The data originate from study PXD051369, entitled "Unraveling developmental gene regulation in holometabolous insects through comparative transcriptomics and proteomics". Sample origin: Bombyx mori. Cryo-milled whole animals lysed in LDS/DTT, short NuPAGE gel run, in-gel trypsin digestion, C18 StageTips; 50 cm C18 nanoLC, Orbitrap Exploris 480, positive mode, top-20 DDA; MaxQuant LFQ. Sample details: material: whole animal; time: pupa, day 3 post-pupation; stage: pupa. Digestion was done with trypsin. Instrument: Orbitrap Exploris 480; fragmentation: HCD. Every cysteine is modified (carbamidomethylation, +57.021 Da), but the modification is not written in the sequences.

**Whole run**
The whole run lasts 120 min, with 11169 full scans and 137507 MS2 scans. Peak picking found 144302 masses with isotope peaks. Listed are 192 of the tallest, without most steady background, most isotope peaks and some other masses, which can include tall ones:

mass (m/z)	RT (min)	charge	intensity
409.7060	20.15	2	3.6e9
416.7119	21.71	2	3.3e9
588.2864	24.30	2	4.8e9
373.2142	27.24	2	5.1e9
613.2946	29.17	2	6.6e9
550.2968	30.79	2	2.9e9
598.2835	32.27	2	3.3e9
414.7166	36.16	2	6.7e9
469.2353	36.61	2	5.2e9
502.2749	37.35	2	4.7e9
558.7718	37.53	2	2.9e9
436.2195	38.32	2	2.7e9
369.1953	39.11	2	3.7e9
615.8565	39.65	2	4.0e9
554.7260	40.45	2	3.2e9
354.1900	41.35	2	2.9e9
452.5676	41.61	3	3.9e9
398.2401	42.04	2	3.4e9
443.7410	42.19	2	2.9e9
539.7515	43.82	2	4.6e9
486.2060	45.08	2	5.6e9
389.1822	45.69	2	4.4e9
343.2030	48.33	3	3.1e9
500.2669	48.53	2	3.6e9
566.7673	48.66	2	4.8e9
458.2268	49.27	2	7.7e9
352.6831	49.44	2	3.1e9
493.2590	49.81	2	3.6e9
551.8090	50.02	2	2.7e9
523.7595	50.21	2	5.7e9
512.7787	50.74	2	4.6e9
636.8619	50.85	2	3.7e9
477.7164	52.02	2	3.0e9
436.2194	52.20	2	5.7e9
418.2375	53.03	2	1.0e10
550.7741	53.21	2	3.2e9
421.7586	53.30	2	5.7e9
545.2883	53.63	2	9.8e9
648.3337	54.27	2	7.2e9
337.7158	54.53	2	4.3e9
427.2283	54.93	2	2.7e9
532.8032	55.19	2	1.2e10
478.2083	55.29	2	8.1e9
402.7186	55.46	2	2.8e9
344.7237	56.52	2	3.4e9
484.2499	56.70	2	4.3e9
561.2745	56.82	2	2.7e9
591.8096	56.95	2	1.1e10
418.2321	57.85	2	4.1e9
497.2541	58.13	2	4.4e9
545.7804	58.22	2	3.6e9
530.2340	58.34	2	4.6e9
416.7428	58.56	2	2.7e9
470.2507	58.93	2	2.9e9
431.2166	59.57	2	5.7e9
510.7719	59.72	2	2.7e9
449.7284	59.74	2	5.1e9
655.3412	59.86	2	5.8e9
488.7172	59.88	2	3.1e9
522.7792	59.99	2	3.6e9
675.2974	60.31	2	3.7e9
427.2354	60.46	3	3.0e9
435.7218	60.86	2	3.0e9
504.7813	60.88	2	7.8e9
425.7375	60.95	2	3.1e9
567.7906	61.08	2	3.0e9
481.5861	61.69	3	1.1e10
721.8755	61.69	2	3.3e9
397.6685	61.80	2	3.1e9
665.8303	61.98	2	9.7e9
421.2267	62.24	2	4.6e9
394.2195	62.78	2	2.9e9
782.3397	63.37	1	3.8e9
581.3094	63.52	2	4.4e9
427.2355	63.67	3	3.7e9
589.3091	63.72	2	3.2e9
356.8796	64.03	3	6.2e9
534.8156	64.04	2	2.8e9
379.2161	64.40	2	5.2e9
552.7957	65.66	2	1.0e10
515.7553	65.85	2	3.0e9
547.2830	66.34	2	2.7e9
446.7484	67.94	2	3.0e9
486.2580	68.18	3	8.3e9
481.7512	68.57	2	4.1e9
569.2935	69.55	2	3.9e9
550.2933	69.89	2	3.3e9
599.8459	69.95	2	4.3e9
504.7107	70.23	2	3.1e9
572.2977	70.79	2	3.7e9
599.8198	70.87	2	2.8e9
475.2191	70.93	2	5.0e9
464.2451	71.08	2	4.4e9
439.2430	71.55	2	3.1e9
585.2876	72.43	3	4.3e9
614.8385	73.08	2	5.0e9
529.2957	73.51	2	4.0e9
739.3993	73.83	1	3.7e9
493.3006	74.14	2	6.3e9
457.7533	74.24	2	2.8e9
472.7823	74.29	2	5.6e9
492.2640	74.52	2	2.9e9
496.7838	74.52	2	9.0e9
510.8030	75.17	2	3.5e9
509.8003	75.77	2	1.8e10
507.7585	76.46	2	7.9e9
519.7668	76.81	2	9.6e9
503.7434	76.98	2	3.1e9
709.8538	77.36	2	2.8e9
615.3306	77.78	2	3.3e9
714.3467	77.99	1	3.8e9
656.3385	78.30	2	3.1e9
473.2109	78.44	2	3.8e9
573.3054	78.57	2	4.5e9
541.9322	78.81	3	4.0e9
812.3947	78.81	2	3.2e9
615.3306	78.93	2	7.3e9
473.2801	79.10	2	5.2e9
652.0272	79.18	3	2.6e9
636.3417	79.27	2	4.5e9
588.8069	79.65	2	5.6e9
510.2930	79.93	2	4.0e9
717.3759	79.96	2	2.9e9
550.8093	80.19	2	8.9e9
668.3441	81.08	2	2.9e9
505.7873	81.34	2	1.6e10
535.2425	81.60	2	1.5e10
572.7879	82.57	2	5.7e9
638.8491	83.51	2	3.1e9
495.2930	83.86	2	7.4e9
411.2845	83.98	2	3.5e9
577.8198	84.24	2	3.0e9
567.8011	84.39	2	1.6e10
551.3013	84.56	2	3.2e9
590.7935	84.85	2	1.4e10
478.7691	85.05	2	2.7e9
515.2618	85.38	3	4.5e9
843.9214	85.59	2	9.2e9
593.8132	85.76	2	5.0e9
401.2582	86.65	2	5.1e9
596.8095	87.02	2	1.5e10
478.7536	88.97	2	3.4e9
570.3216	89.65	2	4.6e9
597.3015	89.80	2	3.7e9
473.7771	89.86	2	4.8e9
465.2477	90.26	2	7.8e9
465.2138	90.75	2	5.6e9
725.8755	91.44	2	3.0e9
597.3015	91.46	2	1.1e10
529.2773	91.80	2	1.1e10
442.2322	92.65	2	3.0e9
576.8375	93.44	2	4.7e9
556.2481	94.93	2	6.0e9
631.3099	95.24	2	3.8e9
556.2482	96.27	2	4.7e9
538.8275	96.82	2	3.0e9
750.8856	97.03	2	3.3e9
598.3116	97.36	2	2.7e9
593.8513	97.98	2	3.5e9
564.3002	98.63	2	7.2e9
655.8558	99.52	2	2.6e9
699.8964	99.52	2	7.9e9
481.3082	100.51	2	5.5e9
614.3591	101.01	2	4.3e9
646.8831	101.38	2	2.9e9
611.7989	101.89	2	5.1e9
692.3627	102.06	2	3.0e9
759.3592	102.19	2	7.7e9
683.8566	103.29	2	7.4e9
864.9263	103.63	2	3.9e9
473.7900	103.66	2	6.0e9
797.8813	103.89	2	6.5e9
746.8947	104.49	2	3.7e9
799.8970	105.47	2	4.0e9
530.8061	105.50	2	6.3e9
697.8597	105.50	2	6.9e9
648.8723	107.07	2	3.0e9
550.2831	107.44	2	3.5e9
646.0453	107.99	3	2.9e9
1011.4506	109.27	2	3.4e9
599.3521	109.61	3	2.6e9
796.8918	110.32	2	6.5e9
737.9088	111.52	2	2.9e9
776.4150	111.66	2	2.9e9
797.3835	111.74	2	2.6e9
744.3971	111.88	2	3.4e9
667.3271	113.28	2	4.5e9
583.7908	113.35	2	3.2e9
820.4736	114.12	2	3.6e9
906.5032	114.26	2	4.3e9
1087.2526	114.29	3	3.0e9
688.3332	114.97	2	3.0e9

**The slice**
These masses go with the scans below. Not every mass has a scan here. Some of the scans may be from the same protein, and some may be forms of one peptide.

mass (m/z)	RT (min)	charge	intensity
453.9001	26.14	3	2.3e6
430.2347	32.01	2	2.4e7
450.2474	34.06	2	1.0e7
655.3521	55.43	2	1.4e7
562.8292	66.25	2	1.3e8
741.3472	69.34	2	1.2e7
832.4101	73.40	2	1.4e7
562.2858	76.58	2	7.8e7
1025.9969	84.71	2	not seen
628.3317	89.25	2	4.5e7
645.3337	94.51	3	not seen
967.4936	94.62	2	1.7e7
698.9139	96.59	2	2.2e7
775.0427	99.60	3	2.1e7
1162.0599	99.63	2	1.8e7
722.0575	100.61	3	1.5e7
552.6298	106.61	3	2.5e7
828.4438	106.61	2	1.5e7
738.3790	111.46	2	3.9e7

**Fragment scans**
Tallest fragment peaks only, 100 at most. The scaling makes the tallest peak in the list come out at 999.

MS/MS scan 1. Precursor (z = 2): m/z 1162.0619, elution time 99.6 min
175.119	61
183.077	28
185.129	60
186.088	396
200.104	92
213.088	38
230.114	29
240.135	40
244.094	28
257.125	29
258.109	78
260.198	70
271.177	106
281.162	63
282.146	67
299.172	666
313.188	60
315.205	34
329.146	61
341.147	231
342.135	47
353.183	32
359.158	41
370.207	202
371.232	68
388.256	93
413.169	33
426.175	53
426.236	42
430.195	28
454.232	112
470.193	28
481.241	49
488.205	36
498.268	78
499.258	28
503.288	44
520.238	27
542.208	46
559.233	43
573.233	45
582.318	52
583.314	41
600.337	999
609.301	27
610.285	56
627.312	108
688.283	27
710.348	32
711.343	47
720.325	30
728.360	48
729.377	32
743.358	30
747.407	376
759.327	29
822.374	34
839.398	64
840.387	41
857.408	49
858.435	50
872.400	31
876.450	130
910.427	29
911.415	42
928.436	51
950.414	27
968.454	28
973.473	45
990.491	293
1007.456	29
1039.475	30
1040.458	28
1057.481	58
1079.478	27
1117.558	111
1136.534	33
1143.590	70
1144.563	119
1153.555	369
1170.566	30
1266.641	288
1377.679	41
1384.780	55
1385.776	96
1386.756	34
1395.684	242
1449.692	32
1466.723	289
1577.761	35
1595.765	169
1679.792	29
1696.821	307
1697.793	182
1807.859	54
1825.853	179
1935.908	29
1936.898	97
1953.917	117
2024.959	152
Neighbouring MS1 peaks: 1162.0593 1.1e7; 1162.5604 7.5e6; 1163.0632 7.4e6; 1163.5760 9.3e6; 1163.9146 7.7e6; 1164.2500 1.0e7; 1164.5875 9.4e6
What each peak is: 260.198 -> y2 +IK, 388.256 -> y3 +Q, 503.288 -> y4 +D, 600.337 -> y5 +P, 747.407 -> y6 +F, 876.450 -> y7 +E, 990.491 -> y8 +N, 1153.555 -> y9 +Y, 1266.641 -> y10 +L, 1395.684 -> y11 +E, 1466.723 -> y12 +A, 1595.765 -> y13 +E, 1696.821 -> y14 +T, 1825.853 -> y15 +E, 1953.917 -> y16 +Q, 2024.959 -> y17 +A, 186.088 -> b2 +NA, 299.172 -> b3 +L, 370.207 -> b4 +A, 498.268 -> b5 +Q, 627.312 -> b6 +E, 728.360 -> b7 +T, 857.408 -> b8 +E, 928.436 -> b9 +A, 1057.481 -> b10 +E, 1170.566 -> b11 +L, 371.232 -> y3-NH3, 583.314 -> y5-NH3, 858.435 -> y7-H2O, 973.473 -> y8-NH3, 1136.534 -> y9-NH3, 1377.679 -> y11-H2O, 1449.692 -> y12-NH3, 1577.761 -> y13-H2O, 1679.792 -> y14-NH3, 1807.859 -> y15-H2O, 1935.908 -> y16-H2O, 1936.898 -> y16-NH3, 968.454 -> y16-H2O(2+), 281.162 -> b3-H2O, 282.146 -> b3-NH3, 353.183 -> b4-NH3, 481.241 -> b5-NH3, 609.301 -> b6-H2O, 610.285 -> b6-NH3, 710.348 -> b7-H2O, 839.398 -> b8-H2O, 910.427 -> b9-H2O, 911.415 -> b9-NH3, 1039.475 -> b10-H2O, 1040.458 -> b10-NH3, 271.177 -> a3, 185.129 -> internal-AL, 200.104 -> internal-AQ, 213.088 -> internal-PD, 230.114 -> internal-QE-CO, 244.094 -> internal-NE, 258.109 -> internal-QE, 313.188 -> internal-LAQ, 329.146 -> internal-AQE, 341.147 -> internal-PDQ, 359.158 -> internal-QET, 430.195 -> internal-AQET, 454.232 -> internal-PDQI
Candidates: {"NALAQETEAELYNEFPDQIK": "99%"}
Protein: Rab7 (732902, Q1HQ77)

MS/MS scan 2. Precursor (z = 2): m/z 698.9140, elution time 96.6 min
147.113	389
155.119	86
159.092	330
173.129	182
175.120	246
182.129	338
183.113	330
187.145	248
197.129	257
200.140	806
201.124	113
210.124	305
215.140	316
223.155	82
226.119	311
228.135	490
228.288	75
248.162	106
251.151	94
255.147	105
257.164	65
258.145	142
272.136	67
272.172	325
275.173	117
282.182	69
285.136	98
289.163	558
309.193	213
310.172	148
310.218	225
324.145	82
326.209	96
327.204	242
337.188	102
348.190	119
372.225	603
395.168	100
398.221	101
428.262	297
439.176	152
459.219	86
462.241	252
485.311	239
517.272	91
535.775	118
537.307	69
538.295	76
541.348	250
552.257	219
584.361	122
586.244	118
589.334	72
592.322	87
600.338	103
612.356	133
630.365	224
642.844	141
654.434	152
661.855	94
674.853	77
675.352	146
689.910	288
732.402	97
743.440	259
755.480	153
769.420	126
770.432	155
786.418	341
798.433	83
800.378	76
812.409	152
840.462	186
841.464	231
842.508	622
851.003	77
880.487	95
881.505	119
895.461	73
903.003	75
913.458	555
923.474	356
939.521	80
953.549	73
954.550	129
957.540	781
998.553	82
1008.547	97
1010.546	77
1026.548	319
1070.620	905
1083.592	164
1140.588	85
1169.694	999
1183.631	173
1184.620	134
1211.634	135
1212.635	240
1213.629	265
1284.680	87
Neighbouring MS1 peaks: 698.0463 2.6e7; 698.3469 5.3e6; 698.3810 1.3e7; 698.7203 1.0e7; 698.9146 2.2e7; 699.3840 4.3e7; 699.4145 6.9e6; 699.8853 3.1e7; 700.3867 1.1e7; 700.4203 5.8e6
What each peak is: 175.120 -> y1 +R, 272.172 -> y2 +P, 428.262 -> y4 +GV, 541.348 -> y5 +L, 654.434 -> y6 +L, 755.480 -> y7 +T, 842.508 -> y8 +S, 957.540 -> y9 +D, 1070.620 -> y10 +L, 1169.694 -> y11 +V, 228.135 -> b2 +QV, 327.204 -> b3 +V, 255.147 -> y2-NH3, 939.521 -> y9-H2O, 210.124 -> b2-H2O, 309.193 -> b3-H2O, 537.307 -> b5-H2O, 538.295 -> b5-NH3, 200.140 -> a2, 689.910 -> parent-H2O(2+)
Candidates: {"QVVLDSTLLGVPR": "99%"}
Protein: C3H1-type domain-containing protein (A0A8R2AMY3)

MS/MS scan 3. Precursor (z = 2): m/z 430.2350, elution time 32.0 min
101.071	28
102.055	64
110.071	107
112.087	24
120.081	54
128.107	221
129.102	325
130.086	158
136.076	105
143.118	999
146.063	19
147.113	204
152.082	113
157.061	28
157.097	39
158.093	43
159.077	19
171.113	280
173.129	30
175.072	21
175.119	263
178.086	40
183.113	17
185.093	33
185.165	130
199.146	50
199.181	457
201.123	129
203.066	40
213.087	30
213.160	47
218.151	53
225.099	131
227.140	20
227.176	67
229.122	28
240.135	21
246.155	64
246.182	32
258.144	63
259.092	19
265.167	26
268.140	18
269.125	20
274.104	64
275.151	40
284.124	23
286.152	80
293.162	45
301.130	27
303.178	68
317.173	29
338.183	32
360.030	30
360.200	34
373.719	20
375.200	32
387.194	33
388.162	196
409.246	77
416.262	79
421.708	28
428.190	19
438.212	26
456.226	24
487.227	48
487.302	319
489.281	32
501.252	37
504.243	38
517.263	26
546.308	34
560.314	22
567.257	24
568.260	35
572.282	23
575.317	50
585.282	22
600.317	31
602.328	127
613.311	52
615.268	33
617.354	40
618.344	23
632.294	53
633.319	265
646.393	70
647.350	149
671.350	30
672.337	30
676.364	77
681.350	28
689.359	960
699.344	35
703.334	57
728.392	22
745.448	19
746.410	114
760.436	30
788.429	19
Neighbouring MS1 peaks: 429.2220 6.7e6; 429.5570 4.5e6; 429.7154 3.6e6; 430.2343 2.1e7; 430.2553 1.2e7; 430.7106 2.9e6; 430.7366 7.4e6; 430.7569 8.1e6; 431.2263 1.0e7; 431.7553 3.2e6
What each peak is: 175.119 -> y1 +R, 303.178 -> y2 +Q, 416.262 -> y3 +I, 487.302 -> y4 +A, 602.328 -> y5 +D, 689.359 -> y6 +S, 788.429 -> y7 +V, 171.113 -> b2 +AV, 258.144 -> b3 +S, 158.093 -> y1-NH3, 286.152 -> y2-NH3, 671.350 -> y6-H2O, 672.337 -> y6-NH3, 240.135 -> b3-H2O, 143.118 -> a2, 274.104 -> internal-SDA, 101.071 -> imm(Q), 112.087 -> imm(R-NH3)
Candidates: {"AVSDAIQR": "99%"}
Protein: Similar to carboxypeptidase B (100301505, B9X251)

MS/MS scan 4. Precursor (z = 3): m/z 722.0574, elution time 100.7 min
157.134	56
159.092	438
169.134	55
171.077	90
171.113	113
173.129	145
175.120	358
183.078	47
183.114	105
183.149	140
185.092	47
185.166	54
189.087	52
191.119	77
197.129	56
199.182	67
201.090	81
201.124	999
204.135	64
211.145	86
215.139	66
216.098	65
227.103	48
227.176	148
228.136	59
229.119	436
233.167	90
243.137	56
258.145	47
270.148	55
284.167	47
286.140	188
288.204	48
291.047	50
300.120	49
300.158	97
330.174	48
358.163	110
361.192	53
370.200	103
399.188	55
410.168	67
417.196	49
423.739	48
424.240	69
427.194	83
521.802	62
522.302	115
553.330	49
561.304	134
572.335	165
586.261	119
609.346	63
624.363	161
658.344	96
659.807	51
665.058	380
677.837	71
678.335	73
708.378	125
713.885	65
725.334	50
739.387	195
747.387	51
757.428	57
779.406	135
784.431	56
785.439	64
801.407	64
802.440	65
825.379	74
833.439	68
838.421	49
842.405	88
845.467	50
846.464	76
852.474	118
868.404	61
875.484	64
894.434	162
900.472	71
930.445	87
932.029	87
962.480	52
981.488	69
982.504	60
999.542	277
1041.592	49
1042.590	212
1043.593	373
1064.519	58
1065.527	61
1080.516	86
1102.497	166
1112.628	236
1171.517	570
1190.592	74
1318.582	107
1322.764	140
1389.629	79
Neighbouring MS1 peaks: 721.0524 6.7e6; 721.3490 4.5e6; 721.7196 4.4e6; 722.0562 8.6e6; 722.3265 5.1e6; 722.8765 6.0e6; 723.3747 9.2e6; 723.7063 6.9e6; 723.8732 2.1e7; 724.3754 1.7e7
What each peak is: 175.120 -> y1 +R, 553.330 -> y5, 624.363 -> y6 +A, 739.387 -> y7 +D, 370.200 -> y7(2+), 852.474 -> y8 +I, 999.542 -> y9 +F, 1112.628 -> y10 +I, 1322.764 -> y12 +PI, 201.124 -> b2 +IS, 842.405 -> b9, 361.192 -> y7-H2O(2+), 982.504 -> y9-NH3, 183.114 -> b2-H2O, 284.167 -> b3-H2O, 399.188 -> b4-NH3, 825.379 -> b9-NH3, 173.129 -> a2, 216.098 -> internal-SAG, 300.158 -> internal-IDA, 427.194 -> internal-PSAGN
Candidates: {"ISTNPSAGNPIIFIDAGIHAR": "90%"}
Protein: Similar to carboxypeptidase B (100301505, B9X251)

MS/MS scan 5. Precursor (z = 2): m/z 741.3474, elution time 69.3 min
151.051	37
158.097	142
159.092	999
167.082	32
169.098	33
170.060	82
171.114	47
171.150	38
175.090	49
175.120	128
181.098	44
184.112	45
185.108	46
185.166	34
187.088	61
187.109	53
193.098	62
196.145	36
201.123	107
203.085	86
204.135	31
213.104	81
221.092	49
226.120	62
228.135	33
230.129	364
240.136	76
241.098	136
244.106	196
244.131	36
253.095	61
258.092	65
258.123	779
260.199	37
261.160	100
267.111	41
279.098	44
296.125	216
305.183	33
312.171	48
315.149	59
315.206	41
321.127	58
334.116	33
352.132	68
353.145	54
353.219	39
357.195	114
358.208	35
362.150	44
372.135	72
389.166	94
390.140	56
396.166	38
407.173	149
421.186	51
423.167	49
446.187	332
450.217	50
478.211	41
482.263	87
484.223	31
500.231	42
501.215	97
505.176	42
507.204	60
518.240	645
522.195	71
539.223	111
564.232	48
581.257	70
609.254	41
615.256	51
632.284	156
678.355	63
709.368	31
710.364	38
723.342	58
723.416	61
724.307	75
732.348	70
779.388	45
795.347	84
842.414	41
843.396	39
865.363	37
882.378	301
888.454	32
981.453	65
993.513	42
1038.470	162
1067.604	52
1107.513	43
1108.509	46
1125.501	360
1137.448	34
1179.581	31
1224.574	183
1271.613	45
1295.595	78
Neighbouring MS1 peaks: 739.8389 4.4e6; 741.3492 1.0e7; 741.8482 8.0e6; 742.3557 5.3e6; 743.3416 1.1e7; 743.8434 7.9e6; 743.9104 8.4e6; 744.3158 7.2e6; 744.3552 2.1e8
What each peak is: 261.160 -> y2 +NK, 421.186 -> y3 +C, 518.240 -> y4 +P, 632.284 -> y5 +N, 795.347 -> y6 +Y, 882.378 -> y7 +S, 981.453 -> y8 +V, 1038.470 -> y9 +G, 1125.501 -> y10 +S, 1224.574 -> y11 +V, 1295.595 -> y12 +A, 258.123 -> b2 +WA, 357.195 -> b3 +V, 244.131 -> y2-NH3, 500.231 -> y4-H2O, 501.215 -> y4-NH3, 615.256 -> y5-NH3, 865.363 -> y7-NH3, 230.129 -> a2, 732.348 -> parent-H2O(2+), 169.098 -> internal-VS-H2O, 171.114 -> internal-AV, 187.109 -> internal-VS, 258.092 -> internal-PC, 372.135 -> internal-NPC, 159.092 -> imm(W)
Candidates: {"WAVSGVSYNPCNK": "99%"}
Protein: Similar to carboxypeptidase B (100301505, B9X251)

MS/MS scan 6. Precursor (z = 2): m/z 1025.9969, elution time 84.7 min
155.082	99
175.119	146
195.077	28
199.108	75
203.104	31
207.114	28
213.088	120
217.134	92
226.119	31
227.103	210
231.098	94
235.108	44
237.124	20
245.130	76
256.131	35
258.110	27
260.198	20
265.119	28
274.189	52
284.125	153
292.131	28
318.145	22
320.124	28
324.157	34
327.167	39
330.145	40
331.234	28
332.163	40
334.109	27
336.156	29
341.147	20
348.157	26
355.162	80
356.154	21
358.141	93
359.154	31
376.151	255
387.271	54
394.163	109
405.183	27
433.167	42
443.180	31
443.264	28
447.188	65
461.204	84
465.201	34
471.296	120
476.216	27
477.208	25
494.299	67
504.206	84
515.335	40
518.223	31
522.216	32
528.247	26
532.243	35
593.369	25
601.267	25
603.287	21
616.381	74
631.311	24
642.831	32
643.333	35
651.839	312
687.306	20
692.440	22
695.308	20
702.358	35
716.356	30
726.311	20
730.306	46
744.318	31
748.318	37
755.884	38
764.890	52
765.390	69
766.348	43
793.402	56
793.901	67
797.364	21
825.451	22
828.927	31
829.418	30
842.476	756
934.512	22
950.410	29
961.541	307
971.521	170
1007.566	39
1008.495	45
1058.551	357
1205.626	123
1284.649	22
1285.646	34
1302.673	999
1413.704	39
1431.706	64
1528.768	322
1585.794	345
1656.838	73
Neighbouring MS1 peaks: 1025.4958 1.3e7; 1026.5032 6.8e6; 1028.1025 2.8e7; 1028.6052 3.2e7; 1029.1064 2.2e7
What each peak is: 175.119 -> y1 +R, 274.189 -> y2 +V, 387.271 -> y3 +I, 515.335 -> y4 +Q, 616.381 -> y5 +T, 842.476 -> y7 +PE, 971.521 -> y8 +E, 1058.551 -> y9 +S, 1205.626 -> y10 +F, 1302.673 -> y11 +P, 651.839 -> y11(2+), 1431.706 -> y12 +E, 716.356 -> y12(2+), 1528.768 -> y13 +P, 764.890 -> y13(2+), 1585.794 -> y14 +G, 793.402 -> y14(2+), 1656.838 -> y15 +A, 828.927 -> y15(2+), 231.098 -> b2 +ET, 394.163 -> b3 +Y, 465.201 -> b4 +A, 522.216 -> b5 +G, 748.318 -> b7 +PE, 825.451 -> y7-NH3, 1284.649 -> y11-H2O, 1285.646 -> y11-NH3, 642.831 -> y11-H2O(2+), 643.333 -> y11-NH3(2+), 1413.704 -> y12-H2O, 755.884 -> y13-H2O(2+), 213.088 -> b2-H2O, 376.151 -> b3-H2O, 447.188 -> b4-H2O, 504.206 -> b5-H2O, 601.267 -> b6-H2O, 730.306 -> b7-H2O, 203.104 -> a2, 155.082 -> internal-GP, 199.108 -> internal-PE-CO, 207.114 -> internal-YA-CO, 217.134 -> internal-PF-CO, 226.119 -> internal-AGP, 227.103 -> internal-PE, 235.108 -> internal-YA, 237.124 -> internal-TY-CO, 245.130 -> internal-PF, 265.119 -> internal-TY, 284.125 -> internal-GPE, 292.131 -> internal-YAG, 318.145 -> internal-TYA-H2O, 324.157 -> internal-PEP, 332.163 -> internal-PFS, 336.156 -> internal-TYA, 355.162 -> internal-AGPE, 443.180 -> internal-SEPE, 461.204 -> internal-EPFS, 687.306 -> internal-PEPFSE, 765.390 -> y13(2+) isotope, 793.901 -> y14(2+) isotope
Candidates: {"ETYAGPEPFSEPETQIVR selected as M+1": "99%"}
Protein: Similar to carboxypeptidase B (100301505, B9X251)

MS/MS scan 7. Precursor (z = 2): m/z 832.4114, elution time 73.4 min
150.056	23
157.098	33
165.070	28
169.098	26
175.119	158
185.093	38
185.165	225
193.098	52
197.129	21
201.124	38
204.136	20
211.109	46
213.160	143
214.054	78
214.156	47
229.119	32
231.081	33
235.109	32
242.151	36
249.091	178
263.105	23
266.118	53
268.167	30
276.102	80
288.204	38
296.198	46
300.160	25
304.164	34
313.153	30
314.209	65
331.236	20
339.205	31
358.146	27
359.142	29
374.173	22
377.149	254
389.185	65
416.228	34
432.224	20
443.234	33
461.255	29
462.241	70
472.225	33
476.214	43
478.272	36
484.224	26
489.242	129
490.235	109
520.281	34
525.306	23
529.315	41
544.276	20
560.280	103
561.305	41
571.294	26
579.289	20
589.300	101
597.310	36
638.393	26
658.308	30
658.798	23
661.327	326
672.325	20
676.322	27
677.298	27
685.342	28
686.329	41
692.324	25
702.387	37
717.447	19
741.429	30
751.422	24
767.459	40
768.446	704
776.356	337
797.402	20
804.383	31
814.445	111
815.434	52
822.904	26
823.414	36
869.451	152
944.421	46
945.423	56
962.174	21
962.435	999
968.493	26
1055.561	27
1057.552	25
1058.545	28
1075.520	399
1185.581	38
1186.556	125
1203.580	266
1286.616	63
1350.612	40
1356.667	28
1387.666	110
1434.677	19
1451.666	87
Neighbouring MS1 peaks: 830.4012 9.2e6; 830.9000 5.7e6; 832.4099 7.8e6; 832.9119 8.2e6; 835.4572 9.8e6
What each peak is: 175.119 -> y1 +R, 304.164 -> y2 +E, 432.224 -> y3 +Q, 489.242 -> y4 +G, 560.280 -> y5 +A, 661.327 -> y6 +T, 776.356 -> y7 +D, 962.435 -> y8 +W, 1075.520 -> y9 +I, 1203.580 -> y10 +Q, 1350.612 -> y11 +M[Oxidation], 1451.666 -> y12 +T, 213.160 -> b2 +IV, 314.209 -> b3 +T, 589.300 -> b5 +M[Oxidation]Q, 702.387 -> b6 +I, 944.421 -> y8-H2O, 1186.556 -> y10-NH3, 1286.616 -> y11-CH4SO, 1387.666 -> y12-CH4SO, 296.198 -> b3-H2O, 443.234 -> b4-H2O, 525.306 -> b5-CH4SO, 571.294 -> b5-H2O, 638.393 -> b6-CH4SO, 185.165 -> a2, 561.305 -> a5, 823.414 -> parent-H2O(2+), 201.124 -> internal-VT, 214.156 -> internal-QI-CO, 231.081 -> internal-TM[Oxidation]-H2O, 242.151 -> internal-QI, 249.091 -> internal-TM[Oxidation], 276.102 -> internal-M[Oxidation]Q, 359.142 -> internal-TM[Oxidation]Q-H2O, 377.149 -> internal-TM[Oxidation]Q, 389.185 -> internal-M[Oxidation]QI, 490.235 -> internal-TM[Oxidation]QI
Candidates: {"IVTM[Oxidation]QIWDTAGQER": "99%"}
Protein: Rab7 (732902, Q1HQ77)

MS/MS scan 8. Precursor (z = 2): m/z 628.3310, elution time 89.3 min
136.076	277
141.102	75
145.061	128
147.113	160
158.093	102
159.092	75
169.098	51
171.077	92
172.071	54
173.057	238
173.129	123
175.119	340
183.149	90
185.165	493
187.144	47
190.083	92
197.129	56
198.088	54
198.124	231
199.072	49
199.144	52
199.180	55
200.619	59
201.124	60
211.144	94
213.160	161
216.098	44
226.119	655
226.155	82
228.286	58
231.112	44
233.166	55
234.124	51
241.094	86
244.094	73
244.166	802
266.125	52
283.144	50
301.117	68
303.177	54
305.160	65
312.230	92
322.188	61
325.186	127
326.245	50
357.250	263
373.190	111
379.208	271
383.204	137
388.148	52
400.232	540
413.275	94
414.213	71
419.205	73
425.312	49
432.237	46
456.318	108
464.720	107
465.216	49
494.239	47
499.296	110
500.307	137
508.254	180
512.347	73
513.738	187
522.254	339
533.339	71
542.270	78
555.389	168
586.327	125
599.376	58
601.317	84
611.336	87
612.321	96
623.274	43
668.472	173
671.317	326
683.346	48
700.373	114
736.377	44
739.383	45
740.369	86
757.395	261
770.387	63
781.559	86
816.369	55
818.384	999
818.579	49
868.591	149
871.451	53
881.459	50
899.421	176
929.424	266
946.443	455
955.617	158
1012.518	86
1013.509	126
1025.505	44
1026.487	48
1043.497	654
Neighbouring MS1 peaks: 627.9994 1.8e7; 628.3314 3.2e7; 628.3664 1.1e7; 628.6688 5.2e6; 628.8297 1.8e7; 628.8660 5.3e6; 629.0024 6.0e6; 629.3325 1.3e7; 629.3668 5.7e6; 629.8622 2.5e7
What each peak is: 175.119 -> y1 +R, 322.188 -> y2 +F, 379.208 -> y3 +G, 508.254 -> y4 +E, 671.317 -> y5 +Y, 818.384 -> y6 +F, 946.443 -> y7 +Q, 1043.497 -> y8 +P, 522.254 -> y8(2+), 213.160 -> b2 +VL, 158.093 -> y1-NH3, 305.160 -> y2-NH3, 929.424 -> y7-NH3, 464.720 -> y7-H2O(2+), 465.216 -> y7-NH3(2+), 513.738 -> y8-NH3(2+), 185.165 -> a2, 373.190 -> internal-PQF, 136.076 -> imm(Y)
Candidates: {"VLPQFYEGFR": "99%"}
Protein: Similar to carboxypeptidase B (100301505, B9X251)
Further peaks fit a co-eluting peptide: GDQSSLIVVLPK, charge 2, m/z 628.37; its peaks: 147.113 -> y1, 173.057 -> b2, 244.166 -> y2, 301.117 -> b3, 357.250 -> y3, 388.148 -> b4, 456.318 -> y4, 555.389 -> y5, 668.472 -> y6, 781.559 -> y7, 868.591 -> y8, 955.617 -> y9

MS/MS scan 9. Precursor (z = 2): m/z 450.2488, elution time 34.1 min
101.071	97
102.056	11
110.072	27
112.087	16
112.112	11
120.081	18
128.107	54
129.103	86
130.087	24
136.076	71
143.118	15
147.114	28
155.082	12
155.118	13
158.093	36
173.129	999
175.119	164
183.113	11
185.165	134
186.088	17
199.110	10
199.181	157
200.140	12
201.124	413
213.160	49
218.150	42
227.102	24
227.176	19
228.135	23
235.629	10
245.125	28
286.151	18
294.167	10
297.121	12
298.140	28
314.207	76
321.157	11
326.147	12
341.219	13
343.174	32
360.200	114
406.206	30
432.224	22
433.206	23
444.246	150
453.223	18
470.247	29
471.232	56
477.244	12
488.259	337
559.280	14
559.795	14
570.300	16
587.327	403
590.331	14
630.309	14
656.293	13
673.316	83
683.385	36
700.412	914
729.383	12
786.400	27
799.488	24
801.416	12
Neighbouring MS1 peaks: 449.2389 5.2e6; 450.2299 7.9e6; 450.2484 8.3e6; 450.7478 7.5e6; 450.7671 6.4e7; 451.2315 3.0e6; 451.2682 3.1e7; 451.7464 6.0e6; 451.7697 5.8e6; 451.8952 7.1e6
What each peak is: 147.114 -> y1 +K, 218.150 -> y2 +A, 444.246 -> y4 +PE, 673.316 -> y6 +ND, 786.400 -> y7 +I, 227.176 -> b2 +LI, 341.219 -> b3 +N, 129.103 -> y1-H2O, 130.087 -> y1-NH3, 200.140 -> y2-H2O, 201.124 -> y2-NH3, 656.293 -> y6-NH3, 199.181 -> a2, 102.056 -> imm(E)
Candidates: {"LINDPEAK": "90%"}
Protein: Similar to carboxypeptidase B (100301505, B9X251)

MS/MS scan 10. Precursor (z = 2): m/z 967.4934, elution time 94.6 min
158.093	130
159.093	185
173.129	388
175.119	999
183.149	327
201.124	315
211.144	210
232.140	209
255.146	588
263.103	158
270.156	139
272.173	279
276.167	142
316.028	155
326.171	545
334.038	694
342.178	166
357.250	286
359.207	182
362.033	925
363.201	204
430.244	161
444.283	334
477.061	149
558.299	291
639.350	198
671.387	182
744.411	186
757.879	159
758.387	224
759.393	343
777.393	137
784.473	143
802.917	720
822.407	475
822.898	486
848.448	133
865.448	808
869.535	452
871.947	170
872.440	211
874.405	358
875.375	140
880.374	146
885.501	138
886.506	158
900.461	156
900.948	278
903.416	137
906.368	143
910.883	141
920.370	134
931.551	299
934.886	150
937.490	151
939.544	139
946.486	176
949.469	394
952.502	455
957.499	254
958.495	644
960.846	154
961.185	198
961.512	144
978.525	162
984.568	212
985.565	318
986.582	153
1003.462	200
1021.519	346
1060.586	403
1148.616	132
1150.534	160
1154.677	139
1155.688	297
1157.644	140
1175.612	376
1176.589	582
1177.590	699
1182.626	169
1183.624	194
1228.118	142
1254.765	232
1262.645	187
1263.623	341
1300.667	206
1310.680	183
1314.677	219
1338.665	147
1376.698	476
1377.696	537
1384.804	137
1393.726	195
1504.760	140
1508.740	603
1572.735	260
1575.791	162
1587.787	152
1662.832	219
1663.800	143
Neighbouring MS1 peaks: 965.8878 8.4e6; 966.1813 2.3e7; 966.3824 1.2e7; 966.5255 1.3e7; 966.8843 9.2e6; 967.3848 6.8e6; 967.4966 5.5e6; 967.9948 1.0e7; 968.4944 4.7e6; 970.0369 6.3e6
What each peak is: 175.119 -> y1 +R, 272.173 -> y2 +P, 359.207 -> y3 +S, 430.244 -> y4 +A, 558.299 -> y5 +Q, 671.387 -> y6 +I, 784.473 -> y7 +L, 931.551 -> y8 +F, 1060.586 -> y9 +E, 1175.612 -> y10 +D, 802.917 -> y13(2+) +SWR, 201.124 -> b2 +SL, 759.393 -> b6, 874.405 -> b7 +D, 1003.462 -> b8 +E, 1150.534 -> b9 +F, 1263.623 -> b10 +L, 1376.698 -> b11 +I, 1504.760 -> b12 +Q, 1575.791 -> b13 +A, 1662.832 -> b14 +S, 158.093 -> y1-NH3, 255.146 -> y2-NH3, 342.178 -> y3-NH3, 1314.677 -> y11-NH3, 1587.787 -> y13-NH3, 822.898 -> b14-H2O(2+), 871.947 -> b15-NH3(2+), 173.129 -> a2, 958.495 -> parent-H2O(2+), 159.093 -> imm(W), 1377.696 -> b11 isotope
Candidates: {"SLESWRDEFLIQASPR": "99%"}
Protein: Rab7 (732902, Q1HQ77)

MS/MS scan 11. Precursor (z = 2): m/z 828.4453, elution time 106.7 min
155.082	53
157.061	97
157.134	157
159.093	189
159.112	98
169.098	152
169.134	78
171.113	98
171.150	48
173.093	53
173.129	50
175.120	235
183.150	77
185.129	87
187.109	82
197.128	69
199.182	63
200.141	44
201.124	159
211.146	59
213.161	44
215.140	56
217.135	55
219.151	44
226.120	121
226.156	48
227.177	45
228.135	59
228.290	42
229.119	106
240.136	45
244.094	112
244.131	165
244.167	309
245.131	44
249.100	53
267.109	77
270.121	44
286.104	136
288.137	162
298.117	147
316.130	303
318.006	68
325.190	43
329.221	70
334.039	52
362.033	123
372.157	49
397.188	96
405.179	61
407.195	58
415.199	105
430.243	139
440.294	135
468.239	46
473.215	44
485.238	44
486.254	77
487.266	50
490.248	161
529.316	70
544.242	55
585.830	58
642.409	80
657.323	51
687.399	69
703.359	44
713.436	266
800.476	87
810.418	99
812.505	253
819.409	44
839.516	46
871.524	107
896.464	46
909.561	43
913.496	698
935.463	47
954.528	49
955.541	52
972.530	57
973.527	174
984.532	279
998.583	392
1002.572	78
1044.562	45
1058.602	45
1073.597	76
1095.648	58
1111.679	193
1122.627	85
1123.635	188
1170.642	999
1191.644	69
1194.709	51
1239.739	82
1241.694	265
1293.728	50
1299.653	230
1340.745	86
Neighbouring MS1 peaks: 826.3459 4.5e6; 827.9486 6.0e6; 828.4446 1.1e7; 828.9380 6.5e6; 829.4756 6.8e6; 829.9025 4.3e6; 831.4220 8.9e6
What each peak is: 175.120 -> y1 +R, 687.399 -> y5, 800.476 -> y6 +L, 871.524 -> y7 +A, 1002.572 -> y8 +M, 1073.597 -> y9 +A, 1170.642 -> y10 +P, 585.830 -> y10(2+), 1241.694 -> y11 +A, 1340.745 -> y12 +V, 316.130 -> b2 +EW, 415.199 -> b3 +V, 298.117 -> b2-H2O, 397.188 -> b3-H2O, 288.137 -> a2, 240.136 -> internal-APA, 159.093 -> imm(W)
Candidates: {"EWVAPAMALYVIHR": "99%"}
Protein: Similar to carboxypeptidase B (100301505, B9X251)

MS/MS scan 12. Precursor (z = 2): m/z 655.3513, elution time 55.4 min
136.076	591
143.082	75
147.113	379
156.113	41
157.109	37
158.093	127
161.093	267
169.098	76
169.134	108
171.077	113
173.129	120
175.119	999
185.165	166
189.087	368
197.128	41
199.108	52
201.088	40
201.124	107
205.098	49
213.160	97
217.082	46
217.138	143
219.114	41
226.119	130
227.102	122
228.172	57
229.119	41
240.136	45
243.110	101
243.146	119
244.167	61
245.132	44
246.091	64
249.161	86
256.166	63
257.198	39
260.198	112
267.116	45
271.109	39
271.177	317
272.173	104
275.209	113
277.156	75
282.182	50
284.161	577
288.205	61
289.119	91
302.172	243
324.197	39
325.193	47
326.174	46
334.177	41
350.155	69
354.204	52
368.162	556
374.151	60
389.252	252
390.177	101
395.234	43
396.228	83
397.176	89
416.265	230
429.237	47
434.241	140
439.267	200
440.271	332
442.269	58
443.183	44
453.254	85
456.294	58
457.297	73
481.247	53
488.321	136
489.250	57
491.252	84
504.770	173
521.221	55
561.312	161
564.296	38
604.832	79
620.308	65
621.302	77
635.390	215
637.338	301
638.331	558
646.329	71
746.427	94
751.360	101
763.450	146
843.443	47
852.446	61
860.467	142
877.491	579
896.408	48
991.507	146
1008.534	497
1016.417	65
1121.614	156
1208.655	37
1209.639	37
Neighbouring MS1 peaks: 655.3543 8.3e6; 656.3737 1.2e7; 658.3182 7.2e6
What each peak is: 147.113 -> y1 +K, 275.209 -> y2 +K, 389.252 -> y3 +N, 488.321 -> y4 +V, 635.390 -> y5 +F, 763.450 -> y6 +Q, 877.491 -> y7 +N, 1008.534 -> y8 +M, 504.770 -> y8(2+), 1121.614 -> y9 +L, 561.312 -> y9(2+), 1208.655 -> y10 +S, 604.832 -> y10(2+), 189.087 -> b2 +TS, 302.172 -> b3 +L, 257.198 -> y2-H2O, 746.427 -> y6-NH3, 860.467 -> y7-NH3, 991.507 -> y8-NH3, 171.077 -> b2-H2O, 284.161 -> b3-H2O, 161.093 -> a2, 374.151 -> internal-MNQ, 390.177 -> internal-NQF, 489.250 -> internal-NQFV, 521.221 -> internal-MNQF
Candidates: {"TSLMNQFVNKK": "99%"}
Protein: Rab7 (732902, Q1HQ77)

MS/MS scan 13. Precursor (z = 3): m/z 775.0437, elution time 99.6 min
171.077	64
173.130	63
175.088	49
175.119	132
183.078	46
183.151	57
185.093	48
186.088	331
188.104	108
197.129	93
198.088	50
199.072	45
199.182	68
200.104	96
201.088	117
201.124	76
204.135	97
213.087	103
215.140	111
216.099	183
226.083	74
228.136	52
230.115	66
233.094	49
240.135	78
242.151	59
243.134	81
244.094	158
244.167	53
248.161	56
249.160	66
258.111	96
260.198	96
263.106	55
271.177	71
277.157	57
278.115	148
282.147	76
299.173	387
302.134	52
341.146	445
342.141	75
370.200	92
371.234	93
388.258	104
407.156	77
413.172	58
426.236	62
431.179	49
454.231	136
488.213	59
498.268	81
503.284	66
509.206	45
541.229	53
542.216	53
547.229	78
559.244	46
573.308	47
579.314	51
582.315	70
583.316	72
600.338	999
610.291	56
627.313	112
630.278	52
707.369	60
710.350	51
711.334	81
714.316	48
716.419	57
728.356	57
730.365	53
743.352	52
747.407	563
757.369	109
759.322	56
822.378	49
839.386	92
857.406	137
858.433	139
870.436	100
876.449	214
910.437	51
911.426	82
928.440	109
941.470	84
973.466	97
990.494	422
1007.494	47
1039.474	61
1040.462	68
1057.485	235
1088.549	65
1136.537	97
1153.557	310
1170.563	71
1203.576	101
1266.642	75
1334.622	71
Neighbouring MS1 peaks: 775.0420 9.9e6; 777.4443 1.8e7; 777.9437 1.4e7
Same neutral mass as scan 1, at another charge and at about the same time. Shared peaks include scan 1's y3, y4, y5, y6, y7, y8, y9 and y10.
What each peak is: 260.198 -> y2 +IK, 388.258 -> y3 +Q, 503.284 -> y4 +D, 600.338 -> y5 +P, 747.407 -> y6 +F, 876.449 -> y7 +E, 990.494 -> y8 +N, 1153.557 -> y9 +Y, 1266.642 -> y10 +L, 186.088 -> b2 +NA, 299.173 -> b3 +L, 498.268 -> b5 +AQ, 627.313 -> b6 +E, 728.356 -> b7 +T, 857.406 -> b8 +E, 928.440 -> b9 +A, 1057.485 -> b10 +E, 1170.563 -> b11 +L, 371.234 -> y3-NH3, 583.316 -> y5-NH3, 858.433 -> y7-H2O, 973.466 -> y8-NH3, 1136.537 -> y9-NH3, 282.147 -> b3-NH3, 610.291 -> b6-NH3, 710.350 -> b7-H2O, 711.334 -> b7-NH3, 839.386 -> b8-H2O, 910.437 -> b9-H2O, 1039.474 -> b10-H2O, 1040.462 -> b10-NH3, 271.177 -> a3, 183.078 -> internal-EA-H2O, 185.093 -> internal-PD-CO, 200.104 -> internal-AQ, 201.088 -> internal-EA, 213.087 -> internal-PD, 215.140 -> internal-EL-CO, 216.099 -> internal-NE-CO, 226.083 -> internal-NE-H2O, 230.115 -> internal-QE-CO, 242.151 -> internal-QI, 243.134 -> internal-EL, 244.094 -> internal-NE, 249.160 -> internal-LY-CO, 258.111 -> internal-QE, 277.157 -> internal-LY, 278.115 -> internal-YN, 302.134 -> internal-TEA, 341.146 -> internal-PDQ, 407.156 -> internal-YNE, 431.179 -> internal-ETEA, 454.231 -> internal-PDQI, 488.213 -> internal-NEFP
Candidates: {"NALAQETEAELYNEFPDQIK": "99%"}
Protein: Rab7 (732902, Q1HQ77)

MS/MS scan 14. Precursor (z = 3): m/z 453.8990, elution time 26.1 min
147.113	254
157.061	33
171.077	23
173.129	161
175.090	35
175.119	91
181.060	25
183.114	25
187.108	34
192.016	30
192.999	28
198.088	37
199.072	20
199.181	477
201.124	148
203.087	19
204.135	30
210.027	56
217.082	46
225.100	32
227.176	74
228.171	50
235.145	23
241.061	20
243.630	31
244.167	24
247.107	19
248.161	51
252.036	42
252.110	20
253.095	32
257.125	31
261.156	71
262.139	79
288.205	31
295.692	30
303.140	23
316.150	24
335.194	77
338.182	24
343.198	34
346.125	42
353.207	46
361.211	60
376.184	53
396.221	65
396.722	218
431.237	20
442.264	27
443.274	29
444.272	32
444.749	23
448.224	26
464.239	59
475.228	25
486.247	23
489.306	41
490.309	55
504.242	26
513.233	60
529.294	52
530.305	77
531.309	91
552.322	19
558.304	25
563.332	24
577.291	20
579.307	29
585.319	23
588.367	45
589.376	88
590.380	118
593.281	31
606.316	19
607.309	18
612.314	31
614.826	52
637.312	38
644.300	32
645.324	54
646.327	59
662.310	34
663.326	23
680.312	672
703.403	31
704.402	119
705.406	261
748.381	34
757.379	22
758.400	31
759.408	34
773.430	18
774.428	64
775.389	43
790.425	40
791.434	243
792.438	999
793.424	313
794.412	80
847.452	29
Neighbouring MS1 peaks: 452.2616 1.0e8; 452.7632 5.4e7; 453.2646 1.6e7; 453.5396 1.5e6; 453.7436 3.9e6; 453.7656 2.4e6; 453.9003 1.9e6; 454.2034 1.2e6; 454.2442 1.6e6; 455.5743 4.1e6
What each peak is: no ion series assigned
Candidates: unidentified

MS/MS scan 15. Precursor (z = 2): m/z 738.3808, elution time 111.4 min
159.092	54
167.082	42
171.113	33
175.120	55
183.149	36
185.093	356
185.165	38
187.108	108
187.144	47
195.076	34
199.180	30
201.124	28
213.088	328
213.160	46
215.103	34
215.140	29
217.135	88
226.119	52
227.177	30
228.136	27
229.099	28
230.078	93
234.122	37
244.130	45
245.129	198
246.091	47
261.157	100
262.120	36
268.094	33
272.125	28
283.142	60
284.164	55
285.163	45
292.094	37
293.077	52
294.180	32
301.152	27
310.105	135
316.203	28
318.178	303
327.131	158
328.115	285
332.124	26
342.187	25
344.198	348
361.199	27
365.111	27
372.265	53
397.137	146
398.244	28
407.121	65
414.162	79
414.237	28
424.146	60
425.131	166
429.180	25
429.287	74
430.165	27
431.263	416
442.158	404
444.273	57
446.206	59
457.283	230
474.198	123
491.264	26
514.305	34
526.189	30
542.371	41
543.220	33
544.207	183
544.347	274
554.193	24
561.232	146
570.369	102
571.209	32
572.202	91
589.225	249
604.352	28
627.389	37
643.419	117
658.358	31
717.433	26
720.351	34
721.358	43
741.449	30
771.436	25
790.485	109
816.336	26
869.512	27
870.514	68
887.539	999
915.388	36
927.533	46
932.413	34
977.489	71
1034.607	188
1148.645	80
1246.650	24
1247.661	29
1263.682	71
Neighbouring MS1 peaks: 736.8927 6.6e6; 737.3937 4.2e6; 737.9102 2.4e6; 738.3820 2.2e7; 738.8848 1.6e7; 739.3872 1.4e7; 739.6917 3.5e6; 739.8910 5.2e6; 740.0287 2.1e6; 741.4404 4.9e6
What each peak is: 261.157 -> y2 +NK, 318.178 -> y3 +G, 431.263 -> y4 +L, 544.347 -> y5 +I, 643.419 -> y6 +V, 790.485 -> y7 +F, 887.539 -> y8 +P, 444.273 -> y8(2+), 1034.607 -> y9 +F, 1148.645 -> y10 +N, 1263.682 -> y11 +D, 213.088 -> b2 +DP, 328.115 -> b3 +D, 442.158 -> b4 +N, 589.225 -> b5 +F, 932.413 -> b8 +PFV, 244.130 -> y2-NH3, 301.152 -> y3-NH3, 414.237 -> y4-NH3, 870.514 -> y8-NH3, 1246.650 -> y11-NH3, 195.076 -> b2-H2O, 310.105 -> b3-H2O, 424.146 -> b4-H2O, 425.131 -> b4-NH3, 572.202 -> b5-NH3, 915.388 -> b8-NH3, 185.093 -> a2, 414.162 -> a4, 561.232 -> a5, 171.113 -> internal-LG, 185.165 -> internal-VI-CO, 199.180 -> internal-IL-CO, 213.160 -> internal-VI, 217.135 -> internal-FP-CO, 227.177 -> internal-IL, 230.078 -> internal-DN, 245.129 -> internal-FP, 262.120 -> internal-NF, 327.131 -> internal-PDN, 344.198 -> internal-PFV, 398.244 -> internal-ILGN, 457.283 -> internal-PFVI, 474.198 -> internal-PDNF, 491.264 -> internal-FPFV, 570.369 -> internal-PFVIL, 627.389 -> internal-PFVILG, 1247.661 -> y11-NH3 isotope
Candidates: {"DPDNFPFVILGNK": "99%"}
Protein: Rab7 (732902, Q1HQ77)

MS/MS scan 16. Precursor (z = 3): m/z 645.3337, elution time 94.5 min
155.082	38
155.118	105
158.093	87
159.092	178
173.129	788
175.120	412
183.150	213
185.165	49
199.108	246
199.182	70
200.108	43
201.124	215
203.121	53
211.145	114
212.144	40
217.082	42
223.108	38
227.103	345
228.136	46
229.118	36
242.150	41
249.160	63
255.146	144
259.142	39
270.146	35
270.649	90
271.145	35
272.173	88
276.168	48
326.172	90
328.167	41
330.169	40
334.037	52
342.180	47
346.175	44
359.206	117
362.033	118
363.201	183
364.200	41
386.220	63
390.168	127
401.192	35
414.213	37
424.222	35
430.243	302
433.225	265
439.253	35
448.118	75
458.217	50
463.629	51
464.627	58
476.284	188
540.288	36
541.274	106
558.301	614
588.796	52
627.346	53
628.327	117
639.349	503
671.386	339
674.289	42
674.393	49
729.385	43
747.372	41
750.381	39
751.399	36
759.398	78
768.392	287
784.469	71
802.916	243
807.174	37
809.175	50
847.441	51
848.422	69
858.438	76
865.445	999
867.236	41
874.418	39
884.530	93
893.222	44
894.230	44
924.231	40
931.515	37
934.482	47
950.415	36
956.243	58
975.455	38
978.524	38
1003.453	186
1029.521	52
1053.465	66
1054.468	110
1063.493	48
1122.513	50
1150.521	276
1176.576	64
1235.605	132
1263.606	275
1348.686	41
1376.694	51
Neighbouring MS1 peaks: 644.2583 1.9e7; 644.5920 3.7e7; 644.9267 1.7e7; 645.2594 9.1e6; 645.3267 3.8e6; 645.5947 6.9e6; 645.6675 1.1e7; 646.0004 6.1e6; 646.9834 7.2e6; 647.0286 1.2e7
The same neutral mass as scan 10, at another charge and at about the same time. The peaks in common include scan 10's y1, y2, y3, y4, y5, y6, y7 and y13(2+).
What each peak is: 175.120 -> y1 +R, 272.173 -> y2 +P, 359.206 -> y3 +S, 430.243 -> y4 +A, 558.301 -> y5 +Q, 671.386 -> y6 +I, 784.469 -> y7 +L, 759.398 -> y12(2+), 802.916 -> y13(2+) +S, 201.124 -> b2 +SL, 330.169 -> b3 +E, 1003.453 -> b8, 1150.521 -> b9 +F, 1263.606 -> b10 +L, 1376.694 -> b11 +I, 158.093 -> y1-NH3, 255.146 -> y2-NH3, 342.180 -> y3-NH3, 540.288 -> y5-H2O, 541.274 -> y5-NH3, 270.649 -> y5-H2O(2+), 271.145 -> y5-NH3(2+), 858.438 -> y14-H2O(2+), 173.129 -> a2, 975.455 -> a8, 1235.605 -> a10, 217.082 -> internal-ES, 242.150 -> internal-IQ, 458.217 -> internal-WRD, 159.092 -> imm(W)
Candidates: {"SLESWRDEFLIQASPR": "99%"}
Protein: Rab7 (732902, Q1HQ77)

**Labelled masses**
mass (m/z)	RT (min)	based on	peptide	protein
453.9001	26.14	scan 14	unknown	-
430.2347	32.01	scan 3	AVSDAIQR	Similar to carboxypeptidase B (B9X251)
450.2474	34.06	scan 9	LINDPEAK	Similar to carboxypeptidase B (B9X251)
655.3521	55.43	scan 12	TSLMNQFVNKK	Rab7 (Q1HQ77)
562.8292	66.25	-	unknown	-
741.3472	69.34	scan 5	WAVSGVSYNPCNK	Similar to carboxypeptidase B (B9X251)
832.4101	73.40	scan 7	IVTM[Oxidation]QIWDTAGQER	Rab7 (Q1HQ77)
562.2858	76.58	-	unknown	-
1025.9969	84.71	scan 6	ETYAGPEPFSEPETQIVR selected as M+1	Similar to carboxypeptidase B (B9X251)
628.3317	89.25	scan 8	VLPQFYEGFR	Similar to carboxypeptidase B (B9X251)
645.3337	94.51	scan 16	SLESWRDEFLIQASPR	Rab7 (Q1HQ77)
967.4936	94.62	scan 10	SLESWRDEFLIQASPR	Rab7 (Q1HQ77)
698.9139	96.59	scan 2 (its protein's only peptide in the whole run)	QVVLDSTLLGVPR	C3H1-type domain-containing protein (A0A8R2AMY3) (rests on one peptide)
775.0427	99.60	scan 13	NALAQETEAELYNEFPDQIK	Rab7 (Q1HQ77)
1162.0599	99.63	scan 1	NALAQETEAELYNEFPDQIK	Rab7 (Q1HQ77)
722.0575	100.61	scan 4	ISTNPSAGNPIIFIDAGIHAR	Similar to carboxypeptidase B (B9X251)
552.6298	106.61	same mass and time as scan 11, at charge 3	EWVAPAMALYVIHR	Similar to carboxypeptidase B (B9X251)
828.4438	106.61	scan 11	EWVAPAMALYVIHR	Similar to carboxypeptidase B (B9X251)
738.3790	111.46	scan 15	DPDNFPFVILGNK	Rab7 (Q1HQ77)

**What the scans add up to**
- Scans 1, 7, 10, 12, 13, 15 and 16: 5 peptides of Rab7 (732902, Q1HQ77). These scans cover residues 22-32, 56-69, 98-126 and 172-191 of its 208 residues.
- Scans 3, 4, 5, 6, 8, 9 and 11: 7 peptides of Similar to carboxypeptidase B (100301505, B9X251). These scans cover residues 160-202, 256-286, 333-340 and 395-404 of its 427 residues.